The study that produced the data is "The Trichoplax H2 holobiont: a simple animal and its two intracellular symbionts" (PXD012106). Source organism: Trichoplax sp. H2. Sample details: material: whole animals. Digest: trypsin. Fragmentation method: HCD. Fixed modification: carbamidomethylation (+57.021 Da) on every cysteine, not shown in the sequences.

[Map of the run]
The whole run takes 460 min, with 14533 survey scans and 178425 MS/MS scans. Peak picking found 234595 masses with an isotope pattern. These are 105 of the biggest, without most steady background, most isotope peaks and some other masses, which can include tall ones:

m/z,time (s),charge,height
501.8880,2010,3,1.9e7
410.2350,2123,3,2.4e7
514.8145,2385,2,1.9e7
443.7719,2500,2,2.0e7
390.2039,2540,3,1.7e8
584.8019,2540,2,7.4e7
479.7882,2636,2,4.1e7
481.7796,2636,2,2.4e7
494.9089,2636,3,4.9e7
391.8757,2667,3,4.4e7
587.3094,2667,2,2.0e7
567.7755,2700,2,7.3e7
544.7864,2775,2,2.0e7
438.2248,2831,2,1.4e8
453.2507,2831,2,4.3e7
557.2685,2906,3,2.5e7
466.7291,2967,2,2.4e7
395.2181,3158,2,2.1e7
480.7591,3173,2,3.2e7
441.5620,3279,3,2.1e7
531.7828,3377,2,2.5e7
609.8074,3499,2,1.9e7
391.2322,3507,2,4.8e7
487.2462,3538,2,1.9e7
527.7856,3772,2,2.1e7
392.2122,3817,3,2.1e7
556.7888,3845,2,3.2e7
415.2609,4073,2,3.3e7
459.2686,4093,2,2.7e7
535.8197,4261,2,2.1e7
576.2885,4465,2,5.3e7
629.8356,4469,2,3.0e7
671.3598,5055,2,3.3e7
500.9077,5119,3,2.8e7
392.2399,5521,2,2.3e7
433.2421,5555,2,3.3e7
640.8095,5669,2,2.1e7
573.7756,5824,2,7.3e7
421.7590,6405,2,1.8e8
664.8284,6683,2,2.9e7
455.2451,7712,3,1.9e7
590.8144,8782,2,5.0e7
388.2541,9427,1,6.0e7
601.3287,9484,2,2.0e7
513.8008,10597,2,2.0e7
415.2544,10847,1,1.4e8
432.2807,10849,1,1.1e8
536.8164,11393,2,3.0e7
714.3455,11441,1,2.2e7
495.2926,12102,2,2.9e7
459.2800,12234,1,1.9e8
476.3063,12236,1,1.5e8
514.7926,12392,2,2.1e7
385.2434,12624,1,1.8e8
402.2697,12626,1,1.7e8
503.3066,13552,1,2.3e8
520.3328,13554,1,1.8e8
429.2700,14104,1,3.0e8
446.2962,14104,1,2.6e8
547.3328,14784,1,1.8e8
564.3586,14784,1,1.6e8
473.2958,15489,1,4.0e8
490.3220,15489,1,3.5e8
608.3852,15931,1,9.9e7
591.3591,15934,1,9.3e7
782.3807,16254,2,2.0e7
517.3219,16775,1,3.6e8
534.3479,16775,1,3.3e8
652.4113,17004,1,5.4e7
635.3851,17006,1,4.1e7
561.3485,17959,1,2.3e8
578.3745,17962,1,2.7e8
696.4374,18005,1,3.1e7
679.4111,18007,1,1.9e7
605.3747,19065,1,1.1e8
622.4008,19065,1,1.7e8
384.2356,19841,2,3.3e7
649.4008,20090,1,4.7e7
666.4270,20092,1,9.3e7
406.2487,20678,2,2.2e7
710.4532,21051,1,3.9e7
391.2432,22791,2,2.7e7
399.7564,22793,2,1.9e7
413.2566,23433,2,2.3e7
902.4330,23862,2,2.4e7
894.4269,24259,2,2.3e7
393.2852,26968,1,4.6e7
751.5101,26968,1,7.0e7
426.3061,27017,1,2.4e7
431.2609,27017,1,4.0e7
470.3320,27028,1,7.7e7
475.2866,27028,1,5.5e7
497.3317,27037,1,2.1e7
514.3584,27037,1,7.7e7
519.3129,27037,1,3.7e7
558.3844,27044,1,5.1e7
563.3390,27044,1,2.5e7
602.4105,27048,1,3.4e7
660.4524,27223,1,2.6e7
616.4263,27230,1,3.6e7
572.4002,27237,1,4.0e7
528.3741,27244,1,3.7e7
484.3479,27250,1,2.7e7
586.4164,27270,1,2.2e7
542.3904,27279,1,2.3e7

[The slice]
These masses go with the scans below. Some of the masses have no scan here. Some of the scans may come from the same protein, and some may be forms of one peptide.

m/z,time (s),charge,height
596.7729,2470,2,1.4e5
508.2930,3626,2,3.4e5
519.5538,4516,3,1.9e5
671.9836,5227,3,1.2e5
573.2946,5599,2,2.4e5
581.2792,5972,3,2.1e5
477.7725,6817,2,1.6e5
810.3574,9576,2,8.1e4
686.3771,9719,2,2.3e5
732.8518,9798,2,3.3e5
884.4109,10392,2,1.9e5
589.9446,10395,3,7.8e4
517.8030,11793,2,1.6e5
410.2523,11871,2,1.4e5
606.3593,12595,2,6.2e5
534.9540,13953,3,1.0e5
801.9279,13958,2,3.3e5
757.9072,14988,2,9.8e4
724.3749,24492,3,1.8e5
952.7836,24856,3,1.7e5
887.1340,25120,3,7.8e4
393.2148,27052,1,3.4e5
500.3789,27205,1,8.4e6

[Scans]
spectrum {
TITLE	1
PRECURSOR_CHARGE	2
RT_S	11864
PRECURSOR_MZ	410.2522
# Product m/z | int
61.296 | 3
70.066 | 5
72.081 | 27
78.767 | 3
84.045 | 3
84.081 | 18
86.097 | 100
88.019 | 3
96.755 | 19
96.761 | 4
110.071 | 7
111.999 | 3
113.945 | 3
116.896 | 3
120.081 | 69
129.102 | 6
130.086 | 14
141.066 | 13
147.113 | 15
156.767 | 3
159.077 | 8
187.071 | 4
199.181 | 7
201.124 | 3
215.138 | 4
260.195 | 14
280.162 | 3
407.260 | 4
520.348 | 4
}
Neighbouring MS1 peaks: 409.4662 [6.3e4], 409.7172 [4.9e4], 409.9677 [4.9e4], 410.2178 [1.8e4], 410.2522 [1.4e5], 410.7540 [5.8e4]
Best hit: ADILFIK
Posterior probability: 0.85
Annotated peaks: 84.081 (immonium K-NH3) | 86.097 (immonium L/I) | 120.081 (immonium F) | 129.102 (y1-H2O) | 130.086 (y1-NH3) | 147.113 (y1) | 159.077 (a2) | 187.071 (b2) | 260.195 (y2) | 407.260 (y3) | 520.348 (y4)

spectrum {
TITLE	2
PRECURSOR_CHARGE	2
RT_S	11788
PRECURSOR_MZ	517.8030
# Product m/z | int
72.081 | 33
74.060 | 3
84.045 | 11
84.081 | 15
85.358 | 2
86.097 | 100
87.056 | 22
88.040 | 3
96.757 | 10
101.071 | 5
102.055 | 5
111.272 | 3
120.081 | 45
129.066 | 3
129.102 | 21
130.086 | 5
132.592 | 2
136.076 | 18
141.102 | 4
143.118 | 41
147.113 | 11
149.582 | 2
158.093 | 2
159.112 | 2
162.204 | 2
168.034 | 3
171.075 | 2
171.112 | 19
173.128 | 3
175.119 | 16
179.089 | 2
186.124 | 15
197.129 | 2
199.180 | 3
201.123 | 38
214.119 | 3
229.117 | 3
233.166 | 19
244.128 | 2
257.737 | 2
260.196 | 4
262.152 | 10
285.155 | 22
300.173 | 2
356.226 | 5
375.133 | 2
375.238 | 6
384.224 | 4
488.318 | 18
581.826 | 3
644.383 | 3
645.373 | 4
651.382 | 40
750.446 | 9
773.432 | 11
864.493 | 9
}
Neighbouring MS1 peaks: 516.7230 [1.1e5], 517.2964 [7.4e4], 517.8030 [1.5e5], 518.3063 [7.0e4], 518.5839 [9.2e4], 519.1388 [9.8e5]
Best hit: GLNVYLISR
Posterior probability: 0.99
Annotated peaks: 72.081 (immonium V) | 86.097 (immonium L/I) | 87.056 (immonium N) | 136.076 (immonium Y) | 143.118 (a2) | 158.093 (y1-NH3) | 171.112 (b2) | 173.128 (int. IS-CO) | 175.119 (y1) | 186.124 (int. NV-CO) | 201.123 (int. IS) | 214.119 (int. NV) | 262.152 (y2) | 285.155 (b3) | 356.226 (a4) | 375.238 (y3) | 384.224 (b4) | 488.318 (y4) | 651.382 (y5) | 750.446 (y6) | 864.493 (y7)

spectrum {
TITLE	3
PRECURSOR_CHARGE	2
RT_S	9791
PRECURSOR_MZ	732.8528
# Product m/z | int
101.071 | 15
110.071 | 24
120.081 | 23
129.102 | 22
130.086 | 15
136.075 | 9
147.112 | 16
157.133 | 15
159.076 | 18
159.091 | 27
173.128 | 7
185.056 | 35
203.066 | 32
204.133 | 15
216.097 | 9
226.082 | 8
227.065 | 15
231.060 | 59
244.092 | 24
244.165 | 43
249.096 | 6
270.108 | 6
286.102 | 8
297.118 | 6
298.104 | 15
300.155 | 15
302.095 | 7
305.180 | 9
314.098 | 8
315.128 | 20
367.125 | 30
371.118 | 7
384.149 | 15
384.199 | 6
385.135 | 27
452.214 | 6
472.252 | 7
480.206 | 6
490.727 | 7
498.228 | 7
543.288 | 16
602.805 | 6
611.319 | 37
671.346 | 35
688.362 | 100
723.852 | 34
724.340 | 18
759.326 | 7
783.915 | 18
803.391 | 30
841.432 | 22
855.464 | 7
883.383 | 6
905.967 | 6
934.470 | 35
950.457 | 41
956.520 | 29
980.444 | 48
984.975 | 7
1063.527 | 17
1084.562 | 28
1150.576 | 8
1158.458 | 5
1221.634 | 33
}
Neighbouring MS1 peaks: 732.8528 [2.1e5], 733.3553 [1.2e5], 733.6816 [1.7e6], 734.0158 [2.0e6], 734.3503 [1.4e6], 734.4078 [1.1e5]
Best hit: QDASLFDPTNATGK
Posterior probability: 0.99
Annotated peaks: 101.071 (a1) | 120.081 (immonium F) | 129.102 (y1-H2O) | 130.086 (y1-NH3) | 147.112 (y1) | 159.076 (int. AS) | 204.133 (y2) | 216.097 (a2) | 226.082 (b2-H2O) | 227.065 (b2-NH3) | 244.092 (b2) | 297.118 (b3-H2O) | 298.104 (b3-NH3) | 305.180 (y3) | 315.128 (b3) | 384.149 (b4-H2O) | 385.135 (b4-NH3) | 472.252 (y5-H2O) | 498.228 (b5-NH3) | 602.805 (y12-NH3^2+) | 611.319 (y12^2+) | 671.346 (y7-NH3) | 688.362 (y7) | 723.852 (precursor-H2O^2+) | 724.340 (precursor-NH3^2+) | 759.326 (b7-H2O) | 803.391 (y8) | 950.457 (y9) | 1063.527 (y10) | 1150.576 (y11) | 1221.634 (y12)

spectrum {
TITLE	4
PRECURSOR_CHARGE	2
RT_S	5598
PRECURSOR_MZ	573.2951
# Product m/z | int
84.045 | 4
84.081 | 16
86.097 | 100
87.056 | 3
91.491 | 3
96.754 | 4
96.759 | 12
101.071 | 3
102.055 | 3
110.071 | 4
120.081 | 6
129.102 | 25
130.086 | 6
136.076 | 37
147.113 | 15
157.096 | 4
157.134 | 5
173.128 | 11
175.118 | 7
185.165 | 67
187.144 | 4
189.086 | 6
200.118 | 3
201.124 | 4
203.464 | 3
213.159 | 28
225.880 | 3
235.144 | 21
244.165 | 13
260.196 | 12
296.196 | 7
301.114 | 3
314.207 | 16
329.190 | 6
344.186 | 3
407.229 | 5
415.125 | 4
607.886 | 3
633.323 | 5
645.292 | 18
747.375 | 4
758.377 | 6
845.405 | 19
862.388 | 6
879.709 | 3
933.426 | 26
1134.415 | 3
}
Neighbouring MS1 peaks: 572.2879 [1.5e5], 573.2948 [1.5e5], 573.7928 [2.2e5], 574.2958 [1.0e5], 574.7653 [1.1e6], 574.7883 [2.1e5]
Best hit: VLADNPEYPK
Posterior probability: 0.99
Annotated peaks: 84.045 (immonium E-H2O) | 84.081 (immonium K-NH3) | 86.097 (immonium L/I) | 87.056 (immonium N) | 102.055 (immonium E) | 129.102 (y1-H2O) | 130.086 (y1-NH3) | 136.076 (immonium Y) | 147.113 (y1) | 185.165 (a2) | 213.159 (b2) | 244.165 (y2) | 301.114 (int. ADN) | 407.229 (y3) | 633.323 (y5) | 862.388 (y7) | 933.426 (y8)
Likely interfering peptide: STISLGSGDGPR/2 at m/z 573.79, with 175.118 (y1) | 189.086 (b2) | 329.190 (y3) | 645.292 (y7) | 758.377 (y8) | 845.405 (y9)

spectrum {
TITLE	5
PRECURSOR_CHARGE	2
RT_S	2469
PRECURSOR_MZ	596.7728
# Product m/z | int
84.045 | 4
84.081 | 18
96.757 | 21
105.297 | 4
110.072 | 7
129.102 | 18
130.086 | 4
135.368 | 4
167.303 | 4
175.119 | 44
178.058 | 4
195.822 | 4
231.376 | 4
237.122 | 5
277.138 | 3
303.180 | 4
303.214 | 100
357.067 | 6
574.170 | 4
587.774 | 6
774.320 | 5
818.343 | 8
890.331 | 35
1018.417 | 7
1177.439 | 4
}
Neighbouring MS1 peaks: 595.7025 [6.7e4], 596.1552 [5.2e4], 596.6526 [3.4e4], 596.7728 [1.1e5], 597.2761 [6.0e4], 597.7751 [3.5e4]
Best hit: unidentified

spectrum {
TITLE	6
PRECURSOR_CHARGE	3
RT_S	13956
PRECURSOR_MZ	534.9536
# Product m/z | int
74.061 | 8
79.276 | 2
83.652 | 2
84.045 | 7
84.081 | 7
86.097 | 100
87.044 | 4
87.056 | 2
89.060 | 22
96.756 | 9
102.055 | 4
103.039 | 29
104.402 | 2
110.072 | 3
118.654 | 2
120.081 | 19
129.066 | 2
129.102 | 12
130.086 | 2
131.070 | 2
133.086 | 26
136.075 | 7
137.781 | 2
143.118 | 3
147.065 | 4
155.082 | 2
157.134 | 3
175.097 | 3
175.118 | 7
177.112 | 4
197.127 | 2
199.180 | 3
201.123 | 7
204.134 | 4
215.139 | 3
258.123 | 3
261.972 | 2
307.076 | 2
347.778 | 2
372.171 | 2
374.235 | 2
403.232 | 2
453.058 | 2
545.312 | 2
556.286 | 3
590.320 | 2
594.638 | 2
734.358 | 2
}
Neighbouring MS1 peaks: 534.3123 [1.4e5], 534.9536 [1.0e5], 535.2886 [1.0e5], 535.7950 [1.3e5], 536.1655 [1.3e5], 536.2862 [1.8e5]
Best hit: LGQWAIVTGSTDGIGK
Posterior probability: 0.90
Annotated peaks: 74.061 (y1^2+) | 84.045 (immonium Q-NH3) | 84.081 (immonium K-NH3) | 86.097 (immonium L/I) | 129.102 (y1-H2O) | 130.086 (y1-NH3) | 143.118 (a2) | 204.134 (y2) | 374.235 (y4) | 556.286 (b5) | 590.320 (y6) | 734.358 (y8)

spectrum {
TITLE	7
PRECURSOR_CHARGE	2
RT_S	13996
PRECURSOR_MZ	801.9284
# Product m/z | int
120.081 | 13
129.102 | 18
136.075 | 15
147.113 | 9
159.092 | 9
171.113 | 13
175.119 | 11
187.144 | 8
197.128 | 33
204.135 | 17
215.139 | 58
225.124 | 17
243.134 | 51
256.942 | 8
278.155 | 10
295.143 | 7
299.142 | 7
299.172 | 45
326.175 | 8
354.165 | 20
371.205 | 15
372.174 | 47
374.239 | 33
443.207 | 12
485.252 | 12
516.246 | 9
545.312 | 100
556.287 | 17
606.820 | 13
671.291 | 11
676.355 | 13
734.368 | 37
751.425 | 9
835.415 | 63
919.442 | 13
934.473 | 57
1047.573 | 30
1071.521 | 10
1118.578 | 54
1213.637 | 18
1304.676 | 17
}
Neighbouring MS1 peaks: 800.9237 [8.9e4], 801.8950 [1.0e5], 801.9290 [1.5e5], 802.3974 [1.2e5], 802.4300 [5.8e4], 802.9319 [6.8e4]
Same neutral mass as scan 6, at another charge. The peaks in common include that scan's b5, y2, y4 and y8.
Best hit: LGQWAIVTGSTDGIGK
Posterior probability: 0.99
Annotated peaks: 129.102 (y1-H2O) | 147.113 (y1) | 159.092 (immonium W) | 171.113 (b2) | 204.135 (y2) | 299.172 (b3) | 371.205 (int. WAI) | 374.239 (y4) | 443.207 (int. GQWA) | 485.252 (b4) | 556.287 (b5) | 734.368 (y8) | 751.425 (b7-NH3) | 835.415 (y9) | 934.473 (y10) | 1047.573 (y11) | 1304.676 (y13)
Likely interfering peptide: EIEIAQNEMPGLMK/2 at m/z 801.90, with 243.134 (b2) | 278.155 (y2) | 372.174 (b3) | 545.312 (y5) | 676.355 (y6) | 919.442 (y8)

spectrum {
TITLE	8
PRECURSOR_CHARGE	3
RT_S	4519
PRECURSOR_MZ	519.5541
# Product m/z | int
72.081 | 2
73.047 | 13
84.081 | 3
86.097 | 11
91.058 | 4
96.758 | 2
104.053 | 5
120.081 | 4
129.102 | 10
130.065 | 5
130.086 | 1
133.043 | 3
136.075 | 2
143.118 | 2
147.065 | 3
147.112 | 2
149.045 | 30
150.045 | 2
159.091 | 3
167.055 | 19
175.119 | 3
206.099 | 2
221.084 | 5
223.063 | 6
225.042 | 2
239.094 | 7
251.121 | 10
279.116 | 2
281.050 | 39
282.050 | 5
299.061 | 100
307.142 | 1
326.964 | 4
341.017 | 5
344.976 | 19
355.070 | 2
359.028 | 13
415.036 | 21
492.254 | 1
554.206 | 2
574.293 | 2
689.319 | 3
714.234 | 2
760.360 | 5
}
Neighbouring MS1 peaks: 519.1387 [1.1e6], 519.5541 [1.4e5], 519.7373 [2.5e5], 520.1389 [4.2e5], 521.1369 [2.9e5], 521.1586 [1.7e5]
Best hit: IKGPCWTCSCCK
Posterior probability: 0.90
Annotated peaks: 84.081 (immonium K-NH3) | 86.097 (immonium L/I) | 129.102 (y1-H2O) | 130.086 (y1-NH3) | 133.043 (immonium C(cam)) | 147.112 (y1) | 159.091 (immonium W) | 307.142 (y2) | 554.206 (y4) | 714.234 (y5)

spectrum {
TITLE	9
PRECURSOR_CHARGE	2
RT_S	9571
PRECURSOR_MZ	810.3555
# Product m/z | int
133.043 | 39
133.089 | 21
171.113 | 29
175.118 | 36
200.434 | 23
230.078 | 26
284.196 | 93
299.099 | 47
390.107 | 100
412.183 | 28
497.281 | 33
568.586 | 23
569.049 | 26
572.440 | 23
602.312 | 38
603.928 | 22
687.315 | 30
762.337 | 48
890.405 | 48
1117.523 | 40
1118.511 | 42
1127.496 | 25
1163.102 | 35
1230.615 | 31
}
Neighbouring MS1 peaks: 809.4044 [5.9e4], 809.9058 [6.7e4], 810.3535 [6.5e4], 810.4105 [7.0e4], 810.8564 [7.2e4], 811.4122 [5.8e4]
Best hit: NDCLNLQCCGPIR
Posterior probability: 0.99
Annotated peaks: 133.043 (immonium C(cam)) | 175.118 (y1) | 230.078 (b2) | 390.107 (b3) | 602.312 (y5) | 687.315 (y11-NH3^2+) | 762.337 (y6) | 890.405 (y7) | 1117.523 (y9) | 1230.615 (y10)

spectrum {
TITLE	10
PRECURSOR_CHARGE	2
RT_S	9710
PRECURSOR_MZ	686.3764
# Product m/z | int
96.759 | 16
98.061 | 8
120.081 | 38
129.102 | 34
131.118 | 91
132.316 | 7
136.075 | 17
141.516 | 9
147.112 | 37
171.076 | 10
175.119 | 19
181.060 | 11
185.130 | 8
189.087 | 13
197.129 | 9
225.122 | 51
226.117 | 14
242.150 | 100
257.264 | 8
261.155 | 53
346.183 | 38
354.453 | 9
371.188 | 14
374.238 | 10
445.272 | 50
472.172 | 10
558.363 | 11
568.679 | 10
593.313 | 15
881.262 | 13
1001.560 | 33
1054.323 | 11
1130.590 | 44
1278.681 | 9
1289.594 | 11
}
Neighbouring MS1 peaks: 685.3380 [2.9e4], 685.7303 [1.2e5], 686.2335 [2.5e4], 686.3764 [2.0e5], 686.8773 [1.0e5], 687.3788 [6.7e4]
Best hit: LQESDQILAINK
Posterior probability: 0.99
Annotated peaks: 129.102 (y1-H2O) | 147.112 (y1) | 225.122 (b2-NH3) | 242.150 (b2) | 261.155 (y2) | 371.188 (b3) | 374.238 (y3) | 445.272 (y4) | 558.363 (y5) | 1001.560 (y9)

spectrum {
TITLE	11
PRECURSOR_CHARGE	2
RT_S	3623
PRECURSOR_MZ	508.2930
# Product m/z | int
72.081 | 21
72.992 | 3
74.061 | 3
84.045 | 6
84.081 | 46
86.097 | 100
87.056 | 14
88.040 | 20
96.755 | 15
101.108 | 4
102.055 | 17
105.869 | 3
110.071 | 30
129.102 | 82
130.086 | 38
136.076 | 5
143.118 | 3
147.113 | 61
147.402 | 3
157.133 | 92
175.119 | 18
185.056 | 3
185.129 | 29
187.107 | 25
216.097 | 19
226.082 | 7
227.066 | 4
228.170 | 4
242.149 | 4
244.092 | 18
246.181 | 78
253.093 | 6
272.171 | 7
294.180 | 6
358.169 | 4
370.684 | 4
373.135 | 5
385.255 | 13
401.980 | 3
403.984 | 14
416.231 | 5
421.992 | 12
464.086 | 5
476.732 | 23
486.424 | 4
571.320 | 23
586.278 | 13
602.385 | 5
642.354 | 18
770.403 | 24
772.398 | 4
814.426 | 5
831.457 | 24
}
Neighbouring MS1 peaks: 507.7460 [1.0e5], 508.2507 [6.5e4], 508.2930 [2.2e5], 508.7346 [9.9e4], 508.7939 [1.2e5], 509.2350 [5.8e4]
Best hit: AINDKIDVK
Posterior probability: 0.95
Annotated peaks: 72.081 (immonium V) | 84.081 (immonium K-NH3) | 86.097 (immonium L/I) | 87.056 (immonium N) | 88.040 (immonium D) | 101.108 (immonium K) | 129.102 (y1-H2O) | 130.086 (y1-NH3) | 147.113 (y1) | 157.133 (a2) | 185.129 (b2) | 228.170 (y2-H2O) | 246.181 (y2) | 358.169 (int. NDK) | 416.231 (y7^2+) | 602.385 (y5) | 770.403 (b7) | 814.426 (y7-NH3) | 831.457 (y7)
Likely interfering peptide: NEEAGELPR/2 at m/z 507.75, with 175.119 (y1) | 244.092 (b2) | 272.171 (y2) | 373.135 (b3) | 385.255 (y3) | 571.320 (y5) | 642.354 (y6)

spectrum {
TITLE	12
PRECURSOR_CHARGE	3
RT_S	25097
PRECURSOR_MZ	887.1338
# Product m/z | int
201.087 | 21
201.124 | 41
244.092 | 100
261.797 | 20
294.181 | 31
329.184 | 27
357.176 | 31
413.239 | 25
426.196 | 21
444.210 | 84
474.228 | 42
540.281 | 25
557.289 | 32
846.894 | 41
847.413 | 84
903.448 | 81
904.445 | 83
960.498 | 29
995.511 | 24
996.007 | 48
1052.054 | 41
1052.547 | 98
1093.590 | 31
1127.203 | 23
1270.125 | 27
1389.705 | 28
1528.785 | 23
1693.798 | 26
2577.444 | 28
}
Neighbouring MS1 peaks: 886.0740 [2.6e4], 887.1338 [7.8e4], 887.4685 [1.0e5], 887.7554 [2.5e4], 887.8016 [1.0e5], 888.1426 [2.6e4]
Best hit: unidentified

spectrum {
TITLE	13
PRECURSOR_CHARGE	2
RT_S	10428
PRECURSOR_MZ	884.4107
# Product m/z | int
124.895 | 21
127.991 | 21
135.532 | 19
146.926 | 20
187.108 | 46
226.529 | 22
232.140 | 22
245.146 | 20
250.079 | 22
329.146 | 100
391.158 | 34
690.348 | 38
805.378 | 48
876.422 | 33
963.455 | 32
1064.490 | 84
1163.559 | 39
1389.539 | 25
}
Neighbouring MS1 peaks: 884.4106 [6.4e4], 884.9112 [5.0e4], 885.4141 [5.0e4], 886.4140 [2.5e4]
Best hit: DVNFEVTSADGSQSVGR
Posterior probability: 0.99
Annotated peaks: 187.108 (a2) | 232.140 (y2) | 329.146 (b3) | 690.348 (y7) | 805.378 (b7) | 876.422 (y9) | 963.455 (b9) | 1064.490 (y11) | 1163.559 (y12)

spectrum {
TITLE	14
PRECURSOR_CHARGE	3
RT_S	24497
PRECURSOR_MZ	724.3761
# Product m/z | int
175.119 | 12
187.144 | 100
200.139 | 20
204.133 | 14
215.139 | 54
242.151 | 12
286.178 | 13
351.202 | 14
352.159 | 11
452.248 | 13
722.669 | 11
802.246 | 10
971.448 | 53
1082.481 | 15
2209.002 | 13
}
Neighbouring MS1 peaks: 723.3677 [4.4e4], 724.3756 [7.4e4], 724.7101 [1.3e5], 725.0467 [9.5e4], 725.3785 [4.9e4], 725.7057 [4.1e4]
Best hit: TLATLTMNLLQFQEDTFGK
Posterior probability: 0.90
Annotated peaks: 187.144 (a2) | 204.133 (y2) | 215.139 (b2) | 242.151 (int. LQ) | 286.178 (b3) | 351.202 (y3) | 452.248 (y4) | 971.448 (y8) | 1082.481 (y9-NH3)

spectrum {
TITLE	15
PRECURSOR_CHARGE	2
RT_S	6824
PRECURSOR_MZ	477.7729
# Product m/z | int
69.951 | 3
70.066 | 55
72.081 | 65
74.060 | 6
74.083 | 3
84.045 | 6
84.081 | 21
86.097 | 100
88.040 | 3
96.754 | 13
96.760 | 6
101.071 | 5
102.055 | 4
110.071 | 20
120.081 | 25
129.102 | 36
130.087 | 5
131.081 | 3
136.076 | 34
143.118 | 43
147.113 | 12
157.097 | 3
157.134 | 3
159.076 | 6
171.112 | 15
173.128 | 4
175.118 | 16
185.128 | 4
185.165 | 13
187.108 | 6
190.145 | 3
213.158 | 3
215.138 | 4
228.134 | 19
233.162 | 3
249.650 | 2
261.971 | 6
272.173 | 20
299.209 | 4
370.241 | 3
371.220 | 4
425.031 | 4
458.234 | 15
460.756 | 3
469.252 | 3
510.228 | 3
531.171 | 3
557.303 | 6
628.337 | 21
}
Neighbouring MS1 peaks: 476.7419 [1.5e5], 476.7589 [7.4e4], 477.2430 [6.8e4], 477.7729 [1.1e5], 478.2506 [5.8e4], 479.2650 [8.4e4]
Best hit: GLGVAVGEPR
Posterior probability: 0.99
Annotated peaks: 70.066 (immonium P) | 72.081 (immonium V) | 84.045 (immonium E-H2O) | 86.097 (immonium L/I) | 102.055 (immonium E) | 129.102 (int. GV-CO) | 143.118 (a2) | 157.097 (int. GV) | 171.112 (b2) | 175.118 (y1) | 228.134 (b3) | 272.173 (y2) | 458.234 (y4) | 557.303 (y5) | 628.337 (y6)

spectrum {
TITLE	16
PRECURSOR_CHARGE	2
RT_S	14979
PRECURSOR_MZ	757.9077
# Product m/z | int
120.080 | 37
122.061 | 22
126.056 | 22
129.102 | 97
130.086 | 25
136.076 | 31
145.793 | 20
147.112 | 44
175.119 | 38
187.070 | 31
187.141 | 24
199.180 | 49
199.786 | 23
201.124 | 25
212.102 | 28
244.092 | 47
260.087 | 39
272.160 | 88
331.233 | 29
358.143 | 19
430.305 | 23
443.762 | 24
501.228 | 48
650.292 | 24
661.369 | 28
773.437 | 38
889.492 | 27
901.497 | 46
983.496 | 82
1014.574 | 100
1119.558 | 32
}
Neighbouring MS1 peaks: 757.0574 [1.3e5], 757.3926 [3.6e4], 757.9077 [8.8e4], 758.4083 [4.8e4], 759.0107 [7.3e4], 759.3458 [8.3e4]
Best hit: SGDQLLQIDDVALK
Posterior probability: 0.99
Annotated peaks: 129.102 (y1-H2O) | 130.086 (y1-NH3) | 147.112 (y1) | 260.087 (b3) | 331.233 (y3) | 430.305 (y4) | 501.228 (b5) | 773.437 (y7) | 901.497 (y8) | 1014.574 (y9)

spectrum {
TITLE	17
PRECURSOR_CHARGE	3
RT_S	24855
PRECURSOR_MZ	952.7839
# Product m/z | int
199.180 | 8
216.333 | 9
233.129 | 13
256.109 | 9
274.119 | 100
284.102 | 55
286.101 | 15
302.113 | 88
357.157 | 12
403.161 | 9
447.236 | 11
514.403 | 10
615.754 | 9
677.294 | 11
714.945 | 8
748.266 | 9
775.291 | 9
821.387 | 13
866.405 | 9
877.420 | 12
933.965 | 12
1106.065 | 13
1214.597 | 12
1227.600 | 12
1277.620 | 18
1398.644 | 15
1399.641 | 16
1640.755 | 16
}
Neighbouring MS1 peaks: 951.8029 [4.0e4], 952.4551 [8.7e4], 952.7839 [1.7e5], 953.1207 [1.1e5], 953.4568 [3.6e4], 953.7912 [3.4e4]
Best hit: DWTDQETLLLLEGLEMYKDDWNK picked at isotope +1
Posterior probability: 0.90
Annotated peaks: 274.119 (a2) | 284.102 (b2-H2O) | 302.113 (b2) | 403.161 (b3) | 447.236 (y3) | 677.294 (y5) | 775.291 (b6) | 877.420 (y14^2+) | 933.965 (y15^2+) | 1277.620 (y21^2+) | 1398.644 (y11) | 1399.641 (y11 isotope) | 1640.755 (y13)

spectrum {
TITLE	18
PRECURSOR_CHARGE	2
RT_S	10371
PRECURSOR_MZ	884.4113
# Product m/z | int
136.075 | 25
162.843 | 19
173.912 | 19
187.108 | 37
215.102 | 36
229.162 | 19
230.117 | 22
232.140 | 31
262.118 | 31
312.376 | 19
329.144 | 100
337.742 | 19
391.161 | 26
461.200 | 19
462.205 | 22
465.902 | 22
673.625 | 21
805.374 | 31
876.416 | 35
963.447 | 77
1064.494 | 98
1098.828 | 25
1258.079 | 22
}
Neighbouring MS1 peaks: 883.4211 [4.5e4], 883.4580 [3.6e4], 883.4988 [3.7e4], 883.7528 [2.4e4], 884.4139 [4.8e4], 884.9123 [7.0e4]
The same precursor as scan 13. Recurring here: that scan's b3, b7, b9, y2, y9 and y11.
Best hit: DVNFEVTSADGSQSVGR
Posterior probability: 0.90
Annotated peaks: 187.108 (a2) | 215.102 (b2) | 232.140 (y2) | 262.118 (int. NF) | 329.144 (b3) | 391.161 (int. NFE) | 805.374 (b7) | 876.416 (y9) | 963.447 (b9) | 1064.494 (y11)

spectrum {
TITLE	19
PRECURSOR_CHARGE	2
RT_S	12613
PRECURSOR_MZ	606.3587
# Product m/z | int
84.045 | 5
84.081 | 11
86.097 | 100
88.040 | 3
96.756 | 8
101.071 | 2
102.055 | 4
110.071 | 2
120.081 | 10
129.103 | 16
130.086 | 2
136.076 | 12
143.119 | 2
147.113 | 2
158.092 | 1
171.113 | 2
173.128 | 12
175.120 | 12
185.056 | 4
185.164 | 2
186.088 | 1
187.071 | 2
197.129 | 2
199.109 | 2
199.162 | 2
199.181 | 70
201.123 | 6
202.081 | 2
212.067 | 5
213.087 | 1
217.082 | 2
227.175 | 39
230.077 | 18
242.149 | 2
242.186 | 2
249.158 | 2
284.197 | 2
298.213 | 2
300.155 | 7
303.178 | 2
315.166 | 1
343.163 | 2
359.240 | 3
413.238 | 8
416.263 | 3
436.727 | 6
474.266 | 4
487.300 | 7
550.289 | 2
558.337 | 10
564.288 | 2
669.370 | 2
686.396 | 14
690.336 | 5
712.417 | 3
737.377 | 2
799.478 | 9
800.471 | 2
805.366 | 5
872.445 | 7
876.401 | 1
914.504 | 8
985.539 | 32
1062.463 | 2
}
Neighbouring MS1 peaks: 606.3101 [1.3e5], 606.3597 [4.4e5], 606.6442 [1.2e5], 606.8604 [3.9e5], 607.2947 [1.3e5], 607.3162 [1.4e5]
Best hit: no peptide assigned
A peptide near this m/z would explain some peaks: DNLGIIKDAADSEDLAR/3 at m/z 605.98, with 175.120 (y1) | 230.077 (b2) | 343.163 (b3) | 359.240 (y3) | 474.266 (y4) | 805.366 (y7) | 876.401 (y8) | 1062.463 (y10)

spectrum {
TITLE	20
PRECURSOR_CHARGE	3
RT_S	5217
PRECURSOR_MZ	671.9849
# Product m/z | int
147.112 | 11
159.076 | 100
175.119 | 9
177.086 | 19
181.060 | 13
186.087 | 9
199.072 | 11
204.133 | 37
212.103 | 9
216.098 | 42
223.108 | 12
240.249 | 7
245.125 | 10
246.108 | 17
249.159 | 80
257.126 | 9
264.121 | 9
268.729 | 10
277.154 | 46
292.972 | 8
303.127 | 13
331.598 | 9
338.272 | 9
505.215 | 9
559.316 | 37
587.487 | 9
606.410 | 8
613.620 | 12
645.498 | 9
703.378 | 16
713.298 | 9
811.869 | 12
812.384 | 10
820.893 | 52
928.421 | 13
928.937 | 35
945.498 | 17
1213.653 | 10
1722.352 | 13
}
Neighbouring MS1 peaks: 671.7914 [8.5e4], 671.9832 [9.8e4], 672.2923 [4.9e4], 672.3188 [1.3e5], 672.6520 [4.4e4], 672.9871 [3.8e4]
Best hit: SASQSSYDDKGTDIAGQVGK
Posterior probability: 0.90
Annotated peaks: 147.112 (y1) | 159.076 (b2) | 204.133 (y2) | 246.108 (b3) | 303.127 (int. SQS) | 559.316 (y6) | 820.893 (y16^2+) | 945.498 (y10)

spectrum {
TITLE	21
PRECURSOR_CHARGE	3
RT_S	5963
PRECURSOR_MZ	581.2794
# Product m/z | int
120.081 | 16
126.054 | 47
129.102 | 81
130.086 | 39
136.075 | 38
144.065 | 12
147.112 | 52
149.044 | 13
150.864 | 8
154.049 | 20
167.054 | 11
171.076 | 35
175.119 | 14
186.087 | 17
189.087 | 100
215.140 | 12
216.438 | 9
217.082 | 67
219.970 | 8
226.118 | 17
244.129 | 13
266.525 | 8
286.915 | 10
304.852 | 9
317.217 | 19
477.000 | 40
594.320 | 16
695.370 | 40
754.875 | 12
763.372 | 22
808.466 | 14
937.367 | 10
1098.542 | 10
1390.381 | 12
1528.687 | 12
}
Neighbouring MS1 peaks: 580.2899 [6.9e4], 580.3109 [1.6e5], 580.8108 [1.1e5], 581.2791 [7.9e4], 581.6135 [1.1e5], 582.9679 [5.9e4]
Best hit: SEGQDKSDSLTNYGLK
Posterior probability: 0.90
Annotated peaks: 129.102 (y1-H2O) | 130.086 (y1-NH3) | 136.075 (immonium Y) | 147.112 (y1) | 186.087 (int. GQ) | 189.087 (a2) | 215.140 (int. LT) | 217.082 (b2) | 244.129 (int. DK) | 317.217 (y3) | 594.320 (y5) | 695.370 (y6) | 754.875 (y14-NH3^2+) | 763.372 (y14^2+) | 808.466 (y7)

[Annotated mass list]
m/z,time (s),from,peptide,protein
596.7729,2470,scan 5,unknown,-
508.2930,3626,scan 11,AINDKIDVK,Steroid dehydrogenase (B3RWI1)
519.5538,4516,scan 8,IKGPCWTCSCCK,Phospholipid scramblase (B3RTR3)
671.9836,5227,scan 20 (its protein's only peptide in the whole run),SASQSSYDDKGTDIAGQVGK,Uncharacterized protein (B3RLP3) (rests on one peptide)
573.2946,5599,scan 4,VLADNPEYPK,Tetratricopeptide repeat protein 21B (B3RPN7)
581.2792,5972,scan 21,SEGQDKSDSLTNYGLK,SWI/SNF complex subunit SMARCC2 (B3S8N4)
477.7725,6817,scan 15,GLGVAVGEPR,PDZ domain-containing protein (B3S1C8)
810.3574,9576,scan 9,NDCLNLQCCGPIR,Phospholipid scramblase (B3RTR3)
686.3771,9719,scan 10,LQESDQILAINK,PDZ domain-containing protein (B3S1C8)
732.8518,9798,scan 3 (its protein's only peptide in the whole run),QDASLFDPTNATGK,Tetratricopeptide SHNi-TPR domain-containing protein (B3S1D0) (rests on one peptide)
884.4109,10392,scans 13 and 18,DVNFEVTSADGSQSVGR,Phospholipid scramblase (B3RTR3)
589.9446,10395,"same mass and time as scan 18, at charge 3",DVNFEVTSADGSQSVGR,Phospholipid scramblase (B3RTR3)
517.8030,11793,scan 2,GLNVYLISR,Steroid dehydrogenase (B3RWI1)
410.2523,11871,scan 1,ADILFIK,Tetratricopeptide repeat protein 21B (B3RPN7)
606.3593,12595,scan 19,unknown,-
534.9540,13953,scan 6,LGQWAIVTGSTDGIGK,Steroid dehydrogenase (B3RWI1)
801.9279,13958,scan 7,LGQWAIVTGSTDGIGK,Steroid dehydrogenase (B3RWI1)
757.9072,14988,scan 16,SGDQLLQIDDVALK,PDZ domain-containing protein (B3S1C8)
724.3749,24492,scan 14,TLATLTMNLLQFQEDTFGK,SWI/SNF complex subunit SMARCC2 (B3S8N4)
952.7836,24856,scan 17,DWTDQETLLLLEGLEMYKDDWNK picked at isotope +1,SWI/SNF complex subunit SMARCC2 (B3S8N4)
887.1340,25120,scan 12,unknown,-
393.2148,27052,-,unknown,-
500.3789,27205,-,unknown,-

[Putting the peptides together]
- Scans 1 and 4: 2 peptides of Tetratricopeptide repeat protein 21B (TRIADDRAFT_53605, B3RPN7, Trichoplax adhaerens). These scans cover residues 964-970 and 1291-1300 of its 1315 residues.
- Scans 2, 6, 7 and 11: 3 peptides of Steroid dehydrogenase (TRIADDRAFT_56757, B3RWI1, Trichoplax adhaerens). These scans cover residues 54-69, 79-87 and 101-109 of its 318 residues.
- Scans 8, 9, 13 and 18: 3 peptides of Phospholipid scramblase (TRIADDRAFT_24229, B3RTR3, Trichoplax adhaerens). These scans cover residues 82-94 and 166-194 of its 254 residues.
- Scans 10, 15 and 16: 3 peptides of PDZ domain-containing protein (TRIADDRAFT_27973, B3S1C8, Trichoplax adhaerens). These scans cover residues 165-176, 300-313 and 1340-1349 of its 1926 residues.
- Scans 14, 17 and 21: 3 peptides of SWI/SNF complex subunit SMARCC2 (TRIADDRAFT_31063, B3S8N4, Trichoplax adhaerens). These scans cover residues 48-66, 536-551 and 571-593 of its 675 residues.